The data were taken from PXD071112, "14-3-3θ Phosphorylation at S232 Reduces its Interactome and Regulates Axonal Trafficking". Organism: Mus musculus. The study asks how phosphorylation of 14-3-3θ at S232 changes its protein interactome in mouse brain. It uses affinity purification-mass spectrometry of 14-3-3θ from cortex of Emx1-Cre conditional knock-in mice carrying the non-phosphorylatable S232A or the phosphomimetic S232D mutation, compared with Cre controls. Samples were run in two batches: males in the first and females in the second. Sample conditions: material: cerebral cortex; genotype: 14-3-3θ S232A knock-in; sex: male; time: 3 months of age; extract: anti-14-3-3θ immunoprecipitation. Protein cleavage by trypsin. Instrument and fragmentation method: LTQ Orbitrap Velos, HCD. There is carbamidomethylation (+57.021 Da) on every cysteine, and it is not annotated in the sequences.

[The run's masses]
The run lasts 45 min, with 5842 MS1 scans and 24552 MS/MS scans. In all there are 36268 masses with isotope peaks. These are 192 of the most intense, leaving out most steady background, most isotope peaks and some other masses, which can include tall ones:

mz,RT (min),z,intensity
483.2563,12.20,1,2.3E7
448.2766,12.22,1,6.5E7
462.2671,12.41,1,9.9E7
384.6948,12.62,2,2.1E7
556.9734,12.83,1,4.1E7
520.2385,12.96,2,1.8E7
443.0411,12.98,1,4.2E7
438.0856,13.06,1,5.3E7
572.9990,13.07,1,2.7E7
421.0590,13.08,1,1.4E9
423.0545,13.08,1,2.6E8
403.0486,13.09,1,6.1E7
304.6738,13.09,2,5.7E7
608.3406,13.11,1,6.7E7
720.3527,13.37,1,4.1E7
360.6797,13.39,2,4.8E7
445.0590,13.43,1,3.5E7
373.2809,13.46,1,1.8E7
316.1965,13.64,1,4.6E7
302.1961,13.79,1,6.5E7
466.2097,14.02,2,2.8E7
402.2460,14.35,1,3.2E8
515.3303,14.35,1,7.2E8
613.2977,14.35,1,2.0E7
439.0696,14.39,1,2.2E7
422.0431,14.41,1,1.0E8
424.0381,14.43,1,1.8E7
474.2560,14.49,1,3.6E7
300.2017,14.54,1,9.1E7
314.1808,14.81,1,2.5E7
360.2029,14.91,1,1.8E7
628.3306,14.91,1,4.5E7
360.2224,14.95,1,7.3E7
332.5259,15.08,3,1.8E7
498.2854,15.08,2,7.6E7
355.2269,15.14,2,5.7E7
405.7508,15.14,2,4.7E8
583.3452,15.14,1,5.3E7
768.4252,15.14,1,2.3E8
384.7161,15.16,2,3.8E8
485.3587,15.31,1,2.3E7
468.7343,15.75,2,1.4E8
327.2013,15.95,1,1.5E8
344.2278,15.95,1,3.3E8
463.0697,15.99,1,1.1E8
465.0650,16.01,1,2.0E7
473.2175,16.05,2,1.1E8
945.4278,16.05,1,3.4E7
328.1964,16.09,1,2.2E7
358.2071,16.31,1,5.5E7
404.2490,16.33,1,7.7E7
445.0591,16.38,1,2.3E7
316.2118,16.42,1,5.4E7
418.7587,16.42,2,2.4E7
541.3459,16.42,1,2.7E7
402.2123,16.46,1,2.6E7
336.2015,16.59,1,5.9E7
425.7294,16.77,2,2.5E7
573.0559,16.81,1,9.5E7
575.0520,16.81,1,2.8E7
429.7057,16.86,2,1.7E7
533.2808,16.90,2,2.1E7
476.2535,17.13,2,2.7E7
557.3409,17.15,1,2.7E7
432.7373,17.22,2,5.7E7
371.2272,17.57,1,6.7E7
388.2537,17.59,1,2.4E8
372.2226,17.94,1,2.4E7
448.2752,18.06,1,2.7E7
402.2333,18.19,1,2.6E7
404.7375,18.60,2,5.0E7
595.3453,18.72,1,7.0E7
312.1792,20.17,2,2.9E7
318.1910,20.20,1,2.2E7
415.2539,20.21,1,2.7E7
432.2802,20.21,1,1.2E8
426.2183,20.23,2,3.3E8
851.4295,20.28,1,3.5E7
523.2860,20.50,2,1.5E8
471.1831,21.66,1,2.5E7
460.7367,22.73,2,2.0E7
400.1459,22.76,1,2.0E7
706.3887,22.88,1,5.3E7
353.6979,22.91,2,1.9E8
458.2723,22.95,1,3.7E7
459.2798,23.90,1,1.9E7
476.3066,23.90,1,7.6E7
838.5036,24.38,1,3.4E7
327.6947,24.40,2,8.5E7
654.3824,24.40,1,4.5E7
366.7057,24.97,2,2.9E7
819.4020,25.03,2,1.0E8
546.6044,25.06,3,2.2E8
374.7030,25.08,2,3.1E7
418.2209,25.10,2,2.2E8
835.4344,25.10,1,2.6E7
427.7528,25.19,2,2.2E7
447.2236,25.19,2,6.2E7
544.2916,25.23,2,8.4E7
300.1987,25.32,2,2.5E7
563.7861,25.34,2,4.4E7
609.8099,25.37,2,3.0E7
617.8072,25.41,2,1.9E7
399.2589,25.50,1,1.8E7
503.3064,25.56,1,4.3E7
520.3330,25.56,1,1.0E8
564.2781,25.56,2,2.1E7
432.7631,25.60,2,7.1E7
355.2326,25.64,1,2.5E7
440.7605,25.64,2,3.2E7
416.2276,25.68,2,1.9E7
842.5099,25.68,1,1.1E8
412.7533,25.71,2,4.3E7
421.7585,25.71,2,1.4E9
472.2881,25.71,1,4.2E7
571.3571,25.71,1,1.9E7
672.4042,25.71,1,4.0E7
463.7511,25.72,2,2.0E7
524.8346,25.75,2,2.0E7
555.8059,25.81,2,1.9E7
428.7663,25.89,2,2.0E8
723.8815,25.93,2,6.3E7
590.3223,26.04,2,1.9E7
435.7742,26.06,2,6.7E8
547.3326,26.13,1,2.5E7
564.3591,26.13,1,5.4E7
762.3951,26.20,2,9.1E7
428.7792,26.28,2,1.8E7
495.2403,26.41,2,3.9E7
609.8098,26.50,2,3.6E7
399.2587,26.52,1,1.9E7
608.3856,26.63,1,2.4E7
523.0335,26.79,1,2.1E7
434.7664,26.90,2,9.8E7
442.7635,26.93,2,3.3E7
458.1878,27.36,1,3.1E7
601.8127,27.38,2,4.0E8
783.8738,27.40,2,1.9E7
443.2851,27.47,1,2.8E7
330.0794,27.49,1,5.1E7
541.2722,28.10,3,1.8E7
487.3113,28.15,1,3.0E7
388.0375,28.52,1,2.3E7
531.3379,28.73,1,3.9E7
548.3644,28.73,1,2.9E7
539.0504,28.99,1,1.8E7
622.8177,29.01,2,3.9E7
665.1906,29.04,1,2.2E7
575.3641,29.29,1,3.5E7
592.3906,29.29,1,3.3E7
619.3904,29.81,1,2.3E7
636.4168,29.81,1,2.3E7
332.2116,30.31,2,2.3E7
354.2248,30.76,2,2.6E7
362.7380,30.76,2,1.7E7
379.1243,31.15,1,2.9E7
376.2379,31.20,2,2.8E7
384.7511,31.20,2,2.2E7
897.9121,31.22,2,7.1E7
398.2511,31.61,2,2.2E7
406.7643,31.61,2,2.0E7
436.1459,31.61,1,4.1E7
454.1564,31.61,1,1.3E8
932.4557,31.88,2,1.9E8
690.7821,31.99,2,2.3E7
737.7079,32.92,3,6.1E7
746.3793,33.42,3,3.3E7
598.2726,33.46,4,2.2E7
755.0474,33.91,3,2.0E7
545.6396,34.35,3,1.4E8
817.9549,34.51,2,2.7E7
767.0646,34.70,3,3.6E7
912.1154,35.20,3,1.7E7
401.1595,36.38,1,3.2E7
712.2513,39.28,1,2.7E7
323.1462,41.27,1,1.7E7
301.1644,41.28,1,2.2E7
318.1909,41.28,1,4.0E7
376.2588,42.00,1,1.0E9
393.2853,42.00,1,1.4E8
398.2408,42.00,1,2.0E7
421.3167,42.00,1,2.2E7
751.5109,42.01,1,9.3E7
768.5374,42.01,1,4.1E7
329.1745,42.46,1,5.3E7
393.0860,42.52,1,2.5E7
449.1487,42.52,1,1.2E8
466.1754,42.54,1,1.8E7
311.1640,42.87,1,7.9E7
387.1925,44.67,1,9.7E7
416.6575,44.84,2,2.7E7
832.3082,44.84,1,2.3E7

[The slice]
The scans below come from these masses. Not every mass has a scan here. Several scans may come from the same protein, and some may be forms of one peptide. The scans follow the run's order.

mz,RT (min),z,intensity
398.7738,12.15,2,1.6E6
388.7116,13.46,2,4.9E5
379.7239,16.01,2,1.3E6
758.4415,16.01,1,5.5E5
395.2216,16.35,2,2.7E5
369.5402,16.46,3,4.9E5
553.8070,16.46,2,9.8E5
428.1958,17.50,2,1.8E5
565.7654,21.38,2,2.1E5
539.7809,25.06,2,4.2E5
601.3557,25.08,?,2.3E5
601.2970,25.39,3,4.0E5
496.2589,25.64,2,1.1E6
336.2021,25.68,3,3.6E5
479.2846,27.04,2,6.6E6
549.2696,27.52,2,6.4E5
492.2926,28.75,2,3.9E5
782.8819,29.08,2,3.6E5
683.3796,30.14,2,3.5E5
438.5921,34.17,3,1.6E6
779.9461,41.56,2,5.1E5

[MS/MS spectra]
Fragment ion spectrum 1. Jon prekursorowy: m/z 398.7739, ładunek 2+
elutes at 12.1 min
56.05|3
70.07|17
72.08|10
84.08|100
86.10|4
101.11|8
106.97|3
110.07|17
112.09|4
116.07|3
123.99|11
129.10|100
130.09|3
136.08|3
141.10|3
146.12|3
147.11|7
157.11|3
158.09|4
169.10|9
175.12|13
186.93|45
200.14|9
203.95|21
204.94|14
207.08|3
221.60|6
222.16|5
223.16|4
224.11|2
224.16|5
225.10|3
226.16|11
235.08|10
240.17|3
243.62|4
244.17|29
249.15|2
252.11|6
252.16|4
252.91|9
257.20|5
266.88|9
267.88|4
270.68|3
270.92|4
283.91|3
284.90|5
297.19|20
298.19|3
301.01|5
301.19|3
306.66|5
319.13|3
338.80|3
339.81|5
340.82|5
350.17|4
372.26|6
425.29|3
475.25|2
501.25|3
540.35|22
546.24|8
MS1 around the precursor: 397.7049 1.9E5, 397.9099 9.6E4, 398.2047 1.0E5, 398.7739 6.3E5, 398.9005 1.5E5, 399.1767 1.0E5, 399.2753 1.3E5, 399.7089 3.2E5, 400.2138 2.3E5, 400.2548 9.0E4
Fragment matches: y1 = 147.11 | y2 = 244.17 | y3 = 372.26 | y5 = 540.35 | y5(2+) = 270.68 | b2 = 257.20 | b4 = 425.29 | y1-H2O = 129.10 | y1-NH3 = 130.09 | y2-H2O = 226.16 | b2-NH3 = 240.17 | a1 = 101.11 | P immonium = 70.07 | K-NH3 immonium = 84.08
Sequence: KKPAKPK (confidence 0.85)
From: Leucine-rich glioma-inactivated protein 1 (Lgi1, Q9JIA1) (or a close relative)

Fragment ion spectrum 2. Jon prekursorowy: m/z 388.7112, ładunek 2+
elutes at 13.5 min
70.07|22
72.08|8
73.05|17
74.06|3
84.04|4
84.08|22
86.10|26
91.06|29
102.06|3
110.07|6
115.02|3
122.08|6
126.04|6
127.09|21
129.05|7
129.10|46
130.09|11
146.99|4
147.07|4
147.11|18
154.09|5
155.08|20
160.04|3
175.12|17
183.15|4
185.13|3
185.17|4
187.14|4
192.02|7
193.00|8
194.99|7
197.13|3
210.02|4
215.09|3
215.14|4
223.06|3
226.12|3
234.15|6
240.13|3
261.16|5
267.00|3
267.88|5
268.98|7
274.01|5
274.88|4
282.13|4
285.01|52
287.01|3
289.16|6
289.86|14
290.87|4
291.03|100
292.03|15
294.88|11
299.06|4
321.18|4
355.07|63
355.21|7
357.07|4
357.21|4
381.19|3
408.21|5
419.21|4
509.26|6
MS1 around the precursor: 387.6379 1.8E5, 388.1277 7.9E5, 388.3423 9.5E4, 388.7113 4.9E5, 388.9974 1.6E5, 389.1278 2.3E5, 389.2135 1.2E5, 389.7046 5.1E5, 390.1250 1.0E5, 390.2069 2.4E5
Fragment matches: y1 = 147.11 | y2 = 234.15 | y3 = 321.18 | y4 = 408.21 | y5 = 509.26 | b2 = 155.08 | y1-H2O = 129.10 | y1-NH3 = 130.09 | a2 = 127.09 | P immonium = 70.07 | T immonium = 74.06 | K-NH3 immonium = 84.08 | L/I immonium = 86.10
Sequence: GPITSSSK (confidence 0.99)
From: Sickle tail protein (Skt, A2AQ25)

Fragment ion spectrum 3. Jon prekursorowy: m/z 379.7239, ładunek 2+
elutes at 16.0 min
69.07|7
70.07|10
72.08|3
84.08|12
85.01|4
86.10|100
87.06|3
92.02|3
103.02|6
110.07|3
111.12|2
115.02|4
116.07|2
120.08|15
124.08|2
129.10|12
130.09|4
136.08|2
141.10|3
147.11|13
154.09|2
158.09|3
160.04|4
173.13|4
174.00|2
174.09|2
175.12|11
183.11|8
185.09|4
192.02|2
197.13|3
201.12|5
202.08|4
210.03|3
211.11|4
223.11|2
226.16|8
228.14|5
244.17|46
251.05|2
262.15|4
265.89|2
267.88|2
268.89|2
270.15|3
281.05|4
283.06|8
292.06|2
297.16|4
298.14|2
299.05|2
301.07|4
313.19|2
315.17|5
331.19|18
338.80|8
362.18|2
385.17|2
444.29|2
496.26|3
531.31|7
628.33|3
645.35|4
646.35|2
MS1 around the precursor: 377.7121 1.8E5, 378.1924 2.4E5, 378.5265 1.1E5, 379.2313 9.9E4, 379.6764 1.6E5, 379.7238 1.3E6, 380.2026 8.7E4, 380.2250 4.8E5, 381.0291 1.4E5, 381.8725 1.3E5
Fragment matches: y1 = 147.11 | y2 = 244.17 | y3 = 331.19 | y4 = 444.29 | y5 = 531.31 | y6 = 645.35 | b2 = 228.14 | b3 = 315.17 | y1-H2O = 129.10 | y1-NH3 = 130.09 | y2-H2O = 226.16 | y3-H2O = 313.19 | y6-NH3 = 628.33 | b2-NH3 = 211.11 | b3-H2O = 297.16 | b3-NH3 = 298.14 | internal SL-CO = 173.13 | internal NS-CO = 174.09 | internal SL-H2O = 183.11 | internal SP = 185.09 | internal SL = 201.12 | internal NS = 202.08 | P immonium = 70.07 | K-NH3 immonium = 84.08 | L/I immonium = 86.10 | N immonium = 87.06
Sequence: INSLSPK (confidence 0.99)
From: Leucine-rich glioma-inactivated protein 1 (Lgi1, Q9JIA1)

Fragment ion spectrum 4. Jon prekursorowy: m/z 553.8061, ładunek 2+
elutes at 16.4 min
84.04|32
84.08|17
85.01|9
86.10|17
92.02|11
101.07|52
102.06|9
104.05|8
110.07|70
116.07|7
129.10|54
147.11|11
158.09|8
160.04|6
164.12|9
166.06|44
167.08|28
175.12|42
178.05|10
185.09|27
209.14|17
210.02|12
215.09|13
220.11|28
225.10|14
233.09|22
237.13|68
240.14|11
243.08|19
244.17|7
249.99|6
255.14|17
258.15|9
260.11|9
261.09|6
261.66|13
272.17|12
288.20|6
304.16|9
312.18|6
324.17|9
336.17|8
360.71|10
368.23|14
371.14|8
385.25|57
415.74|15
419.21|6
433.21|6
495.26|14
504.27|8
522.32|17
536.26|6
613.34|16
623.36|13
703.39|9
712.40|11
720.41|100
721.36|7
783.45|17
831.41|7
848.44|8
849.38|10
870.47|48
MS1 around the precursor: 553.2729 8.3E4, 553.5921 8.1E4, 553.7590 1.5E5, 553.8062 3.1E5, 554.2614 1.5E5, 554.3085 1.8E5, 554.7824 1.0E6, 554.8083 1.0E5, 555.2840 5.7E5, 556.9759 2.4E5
Fragment matches: y1 = 175.12 | y2 = 272.17 | y6 = 613.34 | y7 = 712.40 | y8 = 783.45 | y9 = 870.47 | y10(2+) = 504.27 | b2 = 237.13 | b3 = 324.17 | y1-NH3 = 158.09 | y2-NH3 = 255.14 | y10-H2O(2+) = 495.26 | a2 = 209.14 | internal SAV-H2O = 240.14 | internal SAV = 258.15 | Q-NH3 immonium = 84.04 | Q immonium = 101.07 | H immonium = 110.07
Sequence: VHSAVGQGVPR (confidence 0.99)
From: TBC1 domain family member 1 (Tbc1d1, Q60949)

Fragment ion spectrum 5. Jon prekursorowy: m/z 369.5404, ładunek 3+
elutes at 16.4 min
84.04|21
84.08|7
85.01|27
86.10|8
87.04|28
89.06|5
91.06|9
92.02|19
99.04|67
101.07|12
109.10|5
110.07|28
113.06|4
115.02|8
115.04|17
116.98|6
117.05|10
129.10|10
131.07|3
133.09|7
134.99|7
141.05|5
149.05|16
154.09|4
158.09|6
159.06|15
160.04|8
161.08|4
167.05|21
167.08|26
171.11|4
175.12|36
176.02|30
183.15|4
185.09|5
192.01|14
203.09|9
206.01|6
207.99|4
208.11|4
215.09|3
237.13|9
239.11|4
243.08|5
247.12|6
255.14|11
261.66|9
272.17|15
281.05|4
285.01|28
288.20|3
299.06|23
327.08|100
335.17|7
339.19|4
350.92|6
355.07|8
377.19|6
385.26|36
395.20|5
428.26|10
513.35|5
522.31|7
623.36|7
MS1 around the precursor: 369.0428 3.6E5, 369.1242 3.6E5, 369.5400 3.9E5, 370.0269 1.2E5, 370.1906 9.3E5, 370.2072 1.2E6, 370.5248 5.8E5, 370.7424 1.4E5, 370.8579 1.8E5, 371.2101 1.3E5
Same neutral mass as scan 4, at another charge and at about the same time. Shared peaks include that scan's b2, y1 and y2.
Fragment matches: y1 = 175.12 | y2 = 272.17 | y4 = 428.26 | b2 = 237.13 | b4 = 395.20 | y1-NH3 = 158.09 | y2-NH3 = 255.14 | b4-H2O = 377.19 | Q-NH3 immonium = 84.04 | Q immonium = 101.07 | H immonium = 110.07
Sequence: VHSAVGQGVPR (confidence 0.90)
From: TBC1 domain family member 1 (Tbc1d1, Q60949)

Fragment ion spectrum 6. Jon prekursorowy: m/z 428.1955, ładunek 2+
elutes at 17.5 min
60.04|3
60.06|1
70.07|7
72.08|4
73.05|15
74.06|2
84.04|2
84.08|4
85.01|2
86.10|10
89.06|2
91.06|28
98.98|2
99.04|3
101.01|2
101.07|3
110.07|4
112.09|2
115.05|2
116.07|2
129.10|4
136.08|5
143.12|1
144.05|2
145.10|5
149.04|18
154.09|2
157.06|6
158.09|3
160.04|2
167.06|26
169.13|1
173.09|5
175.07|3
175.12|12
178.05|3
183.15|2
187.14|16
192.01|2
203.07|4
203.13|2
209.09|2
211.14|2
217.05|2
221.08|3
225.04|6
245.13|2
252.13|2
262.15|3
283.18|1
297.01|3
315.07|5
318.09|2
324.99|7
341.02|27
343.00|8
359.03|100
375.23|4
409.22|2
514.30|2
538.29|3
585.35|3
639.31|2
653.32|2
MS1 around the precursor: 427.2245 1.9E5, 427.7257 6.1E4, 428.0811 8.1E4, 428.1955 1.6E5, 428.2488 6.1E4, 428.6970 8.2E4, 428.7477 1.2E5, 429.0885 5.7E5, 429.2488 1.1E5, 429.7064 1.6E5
Fragment matches: y1 = 175.12 | y2 = 262.15 | y3 = 375.23 | y4 = 538.29 | y5 = 653.32 | b2 = 203.07 | b3 = 318.09 | y1-NH3 = 158.09 | y2-NH3 = 245.13 | a1 = 60.04 | a2 = 175.07 | L/I immonium = 86.10 | R-NH3 immonium = 112.09 | Y immonium = 136.08
Sequence: SDDYLSR (confidence 0.90)
From: Rho GTPase-activating protein 23 (Arhgap23, Q69ZH9)

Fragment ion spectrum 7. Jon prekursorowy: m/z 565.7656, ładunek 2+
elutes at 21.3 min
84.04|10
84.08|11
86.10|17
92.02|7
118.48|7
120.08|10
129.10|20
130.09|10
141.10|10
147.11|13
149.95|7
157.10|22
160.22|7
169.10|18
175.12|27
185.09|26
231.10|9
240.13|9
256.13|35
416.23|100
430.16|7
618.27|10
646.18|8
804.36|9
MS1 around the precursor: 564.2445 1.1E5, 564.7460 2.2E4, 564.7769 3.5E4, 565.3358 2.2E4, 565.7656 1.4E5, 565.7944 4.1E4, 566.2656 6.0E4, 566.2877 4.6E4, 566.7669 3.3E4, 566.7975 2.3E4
Fragment matches: y1 = 175.12 | y4 = 416.23 | y7 = 804.36 | b2 = 185.09 | b3 = 256.13 | a2 = 157.10 | internal PA-CO = 141.10 | internal PA = 169.10
Sequence: SPAAWSDPGSR (confidence 0.99)
From: Rho GTPase-activating protein 23 (Arhgap23, Q69ZH9)

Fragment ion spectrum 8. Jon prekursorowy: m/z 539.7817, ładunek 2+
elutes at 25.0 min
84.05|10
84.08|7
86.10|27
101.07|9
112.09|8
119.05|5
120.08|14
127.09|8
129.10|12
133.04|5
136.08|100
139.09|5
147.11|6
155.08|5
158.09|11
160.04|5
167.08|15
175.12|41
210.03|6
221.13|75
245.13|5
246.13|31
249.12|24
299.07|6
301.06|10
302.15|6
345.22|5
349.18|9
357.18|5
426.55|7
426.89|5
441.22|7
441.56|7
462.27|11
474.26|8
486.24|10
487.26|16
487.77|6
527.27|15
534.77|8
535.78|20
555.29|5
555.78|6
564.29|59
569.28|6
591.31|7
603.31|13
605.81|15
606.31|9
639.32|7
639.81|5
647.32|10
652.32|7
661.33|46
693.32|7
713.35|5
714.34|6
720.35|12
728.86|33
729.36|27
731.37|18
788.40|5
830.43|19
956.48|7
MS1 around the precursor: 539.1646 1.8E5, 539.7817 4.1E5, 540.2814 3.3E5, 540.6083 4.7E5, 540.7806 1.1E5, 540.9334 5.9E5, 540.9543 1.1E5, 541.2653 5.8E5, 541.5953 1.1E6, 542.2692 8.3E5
Fragment matches: y1 = 175.12 | y3 = 345.22 | y4 = 474.26 | y5 = 603.31 | y6 = 731.37 | y7 = 830.43 | b2 = 249.12 | y1-NH3 = 158.09 | y6-H2O = 713.35 | y6-NH3 = 714.34 | y6-H2O(2+) = 357.18 | a2 = 221.13 | E-H2O immonium = 84.05 | Q immonium = 101.07 | R-NH3 immonium = 112.09 | F immonium = 120.08
Sequence: TFVQEEAVR (confidence 0.99)
From: Centrosomal protein of 97 kDa (Cep97, Q9CZ62)

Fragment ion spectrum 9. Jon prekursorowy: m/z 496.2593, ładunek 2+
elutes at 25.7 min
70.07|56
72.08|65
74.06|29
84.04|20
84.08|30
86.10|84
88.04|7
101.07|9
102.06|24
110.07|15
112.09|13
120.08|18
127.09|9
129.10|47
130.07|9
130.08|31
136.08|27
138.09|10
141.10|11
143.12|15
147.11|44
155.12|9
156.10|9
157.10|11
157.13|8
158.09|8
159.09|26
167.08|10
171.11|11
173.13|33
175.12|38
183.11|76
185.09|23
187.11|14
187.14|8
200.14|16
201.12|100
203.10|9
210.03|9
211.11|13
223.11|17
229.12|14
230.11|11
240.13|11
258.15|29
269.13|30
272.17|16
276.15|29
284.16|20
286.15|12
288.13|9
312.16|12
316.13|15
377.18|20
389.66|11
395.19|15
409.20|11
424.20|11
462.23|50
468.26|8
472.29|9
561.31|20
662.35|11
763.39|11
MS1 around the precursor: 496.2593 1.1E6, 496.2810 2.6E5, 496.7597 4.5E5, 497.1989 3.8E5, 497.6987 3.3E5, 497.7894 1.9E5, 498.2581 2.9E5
Fragment matches: y1 = 147.11 | y2 = 276.15 | y3 = 462.23 | y5 = 662.35 | y6 = 763.39 | y1-H2O = 129.10 | y1-NH3 = 130.08 | y2-H2O = 258.15 | b2-H2O = 211.11 | b3-H2O = 312.16 | a1 = 102.06 | a2 = 201.12 | V immonium = 72.08 | T immonium = 74.06 | E-H2O immonium = 84.04 | K-NH3 immonium = 84.08 | W immonium = 159.09
Sequence: EVTTVWEK (confidence 0.99)
From: TBC1 domain family member 1 (Tbc1d1, Q60949)

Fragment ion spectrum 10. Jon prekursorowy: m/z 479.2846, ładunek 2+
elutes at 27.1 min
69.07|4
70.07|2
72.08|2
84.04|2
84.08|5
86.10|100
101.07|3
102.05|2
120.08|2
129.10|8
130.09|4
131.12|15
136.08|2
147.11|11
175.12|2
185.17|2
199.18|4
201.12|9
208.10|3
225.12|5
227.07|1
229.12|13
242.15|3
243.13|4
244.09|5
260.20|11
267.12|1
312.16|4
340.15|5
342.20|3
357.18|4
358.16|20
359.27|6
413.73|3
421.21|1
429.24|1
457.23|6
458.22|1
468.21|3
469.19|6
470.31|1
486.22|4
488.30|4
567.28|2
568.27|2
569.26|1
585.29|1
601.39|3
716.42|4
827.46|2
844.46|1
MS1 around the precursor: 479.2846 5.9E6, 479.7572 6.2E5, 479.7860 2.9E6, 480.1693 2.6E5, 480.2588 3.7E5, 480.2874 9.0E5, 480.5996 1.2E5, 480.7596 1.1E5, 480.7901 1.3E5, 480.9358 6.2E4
Fragment matches: y1 = 147.11 | y2 = 260.20 | y3 = 359.27 | y4 = 488.30 | y5 = 601.39 | y6 = 716.42 | y7 = 844.46 | b2 = 242.15 | b3 = 357.18 | y1-H2O = 129.10 | y1-NH3 = 130.09 | y7-NH3 = 827.46 | y7-H2O(2+) = 413.73 | b2-NH3 = 225.12 | b3-NH3 = 340.15 | internal DI-CO = 201.12 | internal DI = 229.12 | internal IE = 243.13 | internal QD = 244.09 | internal IEV = 342.20 | internal DIE = 358.16 | internal DIEV = 457.23 | internal QDIE = 486.22 | V immonium = 72.08 | E-H2O immonium = 84.04 | K-NH3 immonium = 84.08 | L/I immonium = 86.10 | Q immonium = 101.07 | E immonium = 102.05
Sequence: IQDIEVLK (confidence 0.99)
From: Leucine-rich glioma-inactivated protein 1 (Lgi1, Q9JIA1)

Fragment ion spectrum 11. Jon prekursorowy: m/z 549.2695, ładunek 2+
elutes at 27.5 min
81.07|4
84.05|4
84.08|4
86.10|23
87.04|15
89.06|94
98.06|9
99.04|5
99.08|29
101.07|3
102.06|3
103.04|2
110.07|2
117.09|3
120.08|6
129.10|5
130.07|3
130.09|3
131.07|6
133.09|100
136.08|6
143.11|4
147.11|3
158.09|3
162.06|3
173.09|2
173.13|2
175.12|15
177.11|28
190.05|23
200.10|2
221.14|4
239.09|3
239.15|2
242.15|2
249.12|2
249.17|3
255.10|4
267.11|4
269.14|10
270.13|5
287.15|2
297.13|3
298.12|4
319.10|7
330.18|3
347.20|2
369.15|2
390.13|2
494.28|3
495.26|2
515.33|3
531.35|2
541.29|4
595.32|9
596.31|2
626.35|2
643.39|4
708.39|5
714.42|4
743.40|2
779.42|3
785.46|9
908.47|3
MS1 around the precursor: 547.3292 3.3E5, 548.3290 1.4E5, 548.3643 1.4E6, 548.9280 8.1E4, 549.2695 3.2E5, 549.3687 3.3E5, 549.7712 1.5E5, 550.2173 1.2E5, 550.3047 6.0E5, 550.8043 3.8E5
Fragment matches: y1 = 175.12 | y3 = 347.20 | y4 = 494.28 | y5 = 595.32 | y6 = 708.39 | y8 = 908.47 | b1 = 190.05 | b2 = 319.10 | b3 = 390.13 | y1-NH3 = 158.09 | y3-NH3 = 330.18 | a1 = 162.06 | E-H2O immonium = 84.05 | L/I immonium = 86.10 | E immonium = 102.06 | F immonium = 120.08
Sequence: (ac)-M(ox)EAITFTAR (confidence 0.99)
From: TBC1 domain family member 1 (Tbc1d1, Q60949)

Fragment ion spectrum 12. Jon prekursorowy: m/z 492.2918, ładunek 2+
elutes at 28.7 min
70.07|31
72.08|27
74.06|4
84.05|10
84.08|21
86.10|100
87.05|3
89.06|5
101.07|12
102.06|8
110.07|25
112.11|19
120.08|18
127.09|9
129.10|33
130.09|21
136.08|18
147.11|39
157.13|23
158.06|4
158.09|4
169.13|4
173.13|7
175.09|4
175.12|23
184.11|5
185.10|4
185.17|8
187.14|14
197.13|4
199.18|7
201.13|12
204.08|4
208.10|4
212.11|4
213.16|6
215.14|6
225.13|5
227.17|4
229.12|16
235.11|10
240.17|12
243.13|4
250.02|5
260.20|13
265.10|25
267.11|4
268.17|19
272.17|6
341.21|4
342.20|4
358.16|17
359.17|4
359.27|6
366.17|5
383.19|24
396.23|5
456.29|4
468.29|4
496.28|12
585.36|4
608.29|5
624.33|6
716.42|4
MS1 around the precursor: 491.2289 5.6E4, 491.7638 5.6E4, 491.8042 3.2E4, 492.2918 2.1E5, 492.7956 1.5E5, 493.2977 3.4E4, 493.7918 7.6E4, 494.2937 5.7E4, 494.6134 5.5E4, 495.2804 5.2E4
Compared with scan 10, the neutral mass is about 26.01 Da heavier. The peaks in common include scan 10's y1, y2, y3 and y6. Shifted by that mass: that scan's b2 to 268.17, b3 to 383.19.
Fragment matches: y1 = 147.11 | y2 = 260.20 | y3 = 359.27 | y6 = 716.42 | b2 = 268.17 | b3 = 383.19 | b4 = 496.28 | y1-H2O = 129.10 | y1-NH3 = 130.09 | b3-NH3 = 366.17 | b5-NH3 = 608.29 | a1 = 112.11 | a2 = 240.17 | internal IEV = 342.20 | internal DIE = 358.16 | V immonium = 72.08 | E-H2O immonium = 84.05 | K-NH3 immonium = 84.08 | L/I immonium = 86.10 | Q immonium = 101.07 | E immonium = 102.06
Sequence: (+26)-IQDIEVLK (confidence 0.90)
From: Leucine-rich glioma-inactivated protein 1 (Lgi1, Q9JIA1)

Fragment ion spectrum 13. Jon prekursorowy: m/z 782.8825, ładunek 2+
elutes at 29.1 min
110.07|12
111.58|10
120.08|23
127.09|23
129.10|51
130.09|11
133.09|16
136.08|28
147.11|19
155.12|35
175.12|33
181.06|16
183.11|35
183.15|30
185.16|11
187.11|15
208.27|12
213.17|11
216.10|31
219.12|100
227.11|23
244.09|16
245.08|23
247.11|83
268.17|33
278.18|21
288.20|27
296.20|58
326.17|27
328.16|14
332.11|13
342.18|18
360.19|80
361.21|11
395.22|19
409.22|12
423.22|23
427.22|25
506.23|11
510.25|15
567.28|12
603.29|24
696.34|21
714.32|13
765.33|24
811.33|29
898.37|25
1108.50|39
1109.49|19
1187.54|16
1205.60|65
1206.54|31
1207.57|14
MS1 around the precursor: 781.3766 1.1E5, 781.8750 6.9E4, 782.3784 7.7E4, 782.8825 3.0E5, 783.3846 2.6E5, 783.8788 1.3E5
Fragment matches: y1 = 147.11 | y3 = 395.22 | y4 = 510.25 | y5 = 567.28 | y8 = 898.37 | y9(2+) = 506.23 | y10 = 1108.50 | y11(2+) = 603.29 | b2 = 247.11 | b3 = 360.19 | y1-H2O = 129.10 | y1-NH3 = 130.09 | y7-H2O = 765.33 | y11-H2O = 1187.54 | b2-CH4SO = 183.11 | b3-H2O = 342.18 | b12-CH4SO = 1207.57 | a2 = 219.12 | internal PID = 326.17 | internal PPID = 423.22 | F immonium = 120.08
Sequence: M(ox)VLPPIDSEGDTFK (confidence 0.99)
From: MAP/microtubule affinity-regulating kinase 3 (Mark3, A0A1Y7VNZ6)

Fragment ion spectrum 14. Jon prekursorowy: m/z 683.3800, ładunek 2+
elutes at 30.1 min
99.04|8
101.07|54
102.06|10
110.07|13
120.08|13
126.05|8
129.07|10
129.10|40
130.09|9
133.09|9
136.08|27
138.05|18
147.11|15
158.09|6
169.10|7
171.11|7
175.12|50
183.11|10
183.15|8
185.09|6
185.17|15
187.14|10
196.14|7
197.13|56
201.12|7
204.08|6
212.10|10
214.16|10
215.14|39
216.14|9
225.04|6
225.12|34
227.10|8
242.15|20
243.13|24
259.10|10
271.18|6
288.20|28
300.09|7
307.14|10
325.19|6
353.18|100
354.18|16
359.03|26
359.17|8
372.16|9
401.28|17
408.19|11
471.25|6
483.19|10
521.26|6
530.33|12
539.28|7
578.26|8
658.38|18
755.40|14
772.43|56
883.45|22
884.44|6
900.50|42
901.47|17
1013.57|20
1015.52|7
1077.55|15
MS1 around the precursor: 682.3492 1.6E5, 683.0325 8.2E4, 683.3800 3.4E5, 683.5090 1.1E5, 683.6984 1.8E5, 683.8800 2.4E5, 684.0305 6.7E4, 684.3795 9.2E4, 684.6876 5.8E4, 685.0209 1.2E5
Fragment matches: y1 = 175.12 | y2 = 288.20 | y3 = 401.28 | y4 = 530.33 | y5 = 658.38 | y6 = 772.43 | y7 = 900.50 | y8 = 1013.57 | b2 = 225.12 | b3 = 353.18 | y1-NH3 = 158.09 | y2-NH3 = 271.18 | y6-NH3 = 755.40 | a2 = 197.13 | a3 = 325.19 | internal LQ-CO = 214.16 | internal EI-CO = 215.14 | internal LQ = 242.15 | internal EI = 243.13 | Q immonium = 101.07 | E immonium = 102.06
Sequence: (pyro)-QLQLQNQEILR (confidence 0.99)
From: Sickle tail protein (Skt, A2AQ25)

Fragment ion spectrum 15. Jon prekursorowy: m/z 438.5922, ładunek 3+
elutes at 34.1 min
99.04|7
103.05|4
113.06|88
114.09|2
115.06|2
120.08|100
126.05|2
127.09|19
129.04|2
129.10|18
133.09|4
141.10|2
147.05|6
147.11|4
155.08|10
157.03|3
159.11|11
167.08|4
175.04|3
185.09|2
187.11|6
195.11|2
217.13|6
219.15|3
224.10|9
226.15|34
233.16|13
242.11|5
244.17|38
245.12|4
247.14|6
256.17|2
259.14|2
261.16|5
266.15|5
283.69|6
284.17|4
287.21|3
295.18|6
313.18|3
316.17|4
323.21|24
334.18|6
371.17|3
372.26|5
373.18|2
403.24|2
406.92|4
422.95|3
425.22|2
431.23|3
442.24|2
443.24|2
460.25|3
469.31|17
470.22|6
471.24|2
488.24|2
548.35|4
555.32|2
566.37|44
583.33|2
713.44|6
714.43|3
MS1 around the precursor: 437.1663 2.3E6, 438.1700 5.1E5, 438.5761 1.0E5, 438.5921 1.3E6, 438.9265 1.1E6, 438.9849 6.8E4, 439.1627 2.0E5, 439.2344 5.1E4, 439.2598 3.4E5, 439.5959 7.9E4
Fragment matches: y1 = 147.11 | y2 = 244.17 | y3 = 372.26 | y4 = 469.31 | y5 = 566.37 | y5(2+) = 283.69 | y6 = 713.44 | b2 = 155.08 | b3 = 242.11 | b5 = 488.24 | y1-H2O = 129.10 | y2-H2O = 226.15 | b3-H2O = 224.10 | b6-H2O = 583.33 | a2 = 127.09 | internal SV-CO = 159.11 | internal PS-H2O = 167.08 | internal PS = 185.09 | internal SV = 187.11 | internal PP = 195.11 | internal VF-CO = 219.15 | internal FL-CO = 233.16 | internal VF = 247.14 | internal FL = 261.16 | internal SVF-H2O = 316.17 | internal SVF = 334.18 | internal PSVF = 431.23 | F immonium = 120.08
Sequence: GPSVFLFPPKPK (confidence 0.50); else GPSVFIFPPKPK (confidence 0.50)
I/L variants: identical fragment masses.

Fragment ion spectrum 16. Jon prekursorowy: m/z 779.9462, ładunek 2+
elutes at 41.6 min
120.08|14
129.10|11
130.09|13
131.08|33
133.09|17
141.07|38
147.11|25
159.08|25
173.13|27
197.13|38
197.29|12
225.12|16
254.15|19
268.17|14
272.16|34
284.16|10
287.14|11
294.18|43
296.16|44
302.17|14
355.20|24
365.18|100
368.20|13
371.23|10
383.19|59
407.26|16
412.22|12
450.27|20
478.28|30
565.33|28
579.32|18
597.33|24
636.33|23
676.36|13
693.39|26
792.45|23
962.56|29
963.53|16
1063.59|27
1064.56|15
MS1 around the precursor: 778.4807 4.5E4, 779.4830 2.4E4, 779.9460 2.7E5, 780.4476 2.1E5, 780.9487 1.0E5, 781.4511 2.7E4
Fragment matches: y1 = 147.11 | y2 = 294.18 | y3 = 407.26 | y5 = 565.33 | y6 = 693.39 | y7 = 792.45 | y9 = 962.56 | y10 = 1063.59 | b2 = 225.12 | b3 = 296.16 | b4 = 383.19 | b6 = 597.33 | y1-H2O = 129.10 | y1-NH3 = 130.09 | y6-NH3 = 676.36 | b4-H2O = 365.18 | b6-H2O = 579.32 | b7-H2O = 636.33 | b11-NH3 = 1064.56 | a2 = 197.13 | a3 = 268.17 | a4 = 355.20 | internal AS-CO = 131.08 | internal AS-H2O = 141.07 | internal AS = 159.08 | internal IAS = 272.16 | internal SLT = 302.17 | internal TGLV = 371.23 | F immonium = 120.08
Sequence: (pyro)-QIASLTGLVQSALFK (confidence 0.99)
From: Sickle tail protein (Skt, A2AQ25)

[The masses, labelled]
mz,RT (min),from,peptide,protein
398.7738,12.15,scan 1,KKPAKPK,Lgi1 (or a close relative)
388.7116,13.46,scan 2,GPITSSSK,Skt
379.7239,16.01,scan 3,INSLSPK,Lgi1
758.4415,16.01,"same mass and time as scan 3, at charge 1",INSLSPK,Lgi1
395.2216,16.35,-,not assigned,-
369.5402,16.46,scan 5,VHSAVGQGVPR,Tbc1d1
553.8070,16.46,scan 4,VHSAVGQGVPR,Tbc1d1
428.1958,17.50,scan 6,SDDYLSR,Arhgap23
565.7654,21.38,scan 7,SPAAWSDPGSR,Arhgap23
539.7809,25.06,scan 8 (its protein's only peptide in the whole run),TFVQEEAVR,Cep97 (rests on one peptide)
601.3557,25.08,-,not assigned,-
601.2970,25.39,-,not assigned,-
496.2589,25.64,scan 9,EVTTVWEK,Tbc1d1
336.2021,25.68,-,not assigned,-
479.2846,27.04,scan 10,IQDIEVLK,Lgi1
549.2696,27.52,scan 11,(ac)-M(ox)EAITFTAR,Tbc1d1
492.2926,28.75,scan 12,(+26)-IQDIEVLK,Lgi1
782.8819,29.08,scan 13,M(ox)VLPPIDSEGDTFK,Mark3
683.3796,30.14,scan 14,(pyro)-QLQLQNQEILR,Skt
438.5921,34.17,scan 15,GPSVFLFPPKPK (I or L uncertain),-
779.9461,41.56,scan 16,(pyro)-QIASLTGLVQSALFK,Skt

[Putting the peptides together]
- Scans 1, 3, 10 and 12: 3 peptides of Leucine-rich glioma-inactivated protein 1 (Lgi1, Q9JIA1). These scans cover residues 35-41, 211-217 and 321-328 of its 557 residues. 1 of the peptides could also come from a close relative.
- Scans 2, 14 and 16: 3 peptides of Sickle tail protein (Skt, A2AQ25). These scans cover residues 569-591 and 665-675 of its 1946 residues.
- Scans 4, 5, 9 and 11: 3 peptides of TBC1 domain family member 1 (Tbc1d1, Q60949). These scans cover residues 1-9, 856-863 and 880-890 of its 1255 residues.
- Scans 6 and 7: 2 peptides of Rho GTPase-activating protein 23 (Arhgap23, Q69ZH9). These scans cover residues 221-231 and 351-357 of its 1483 residues.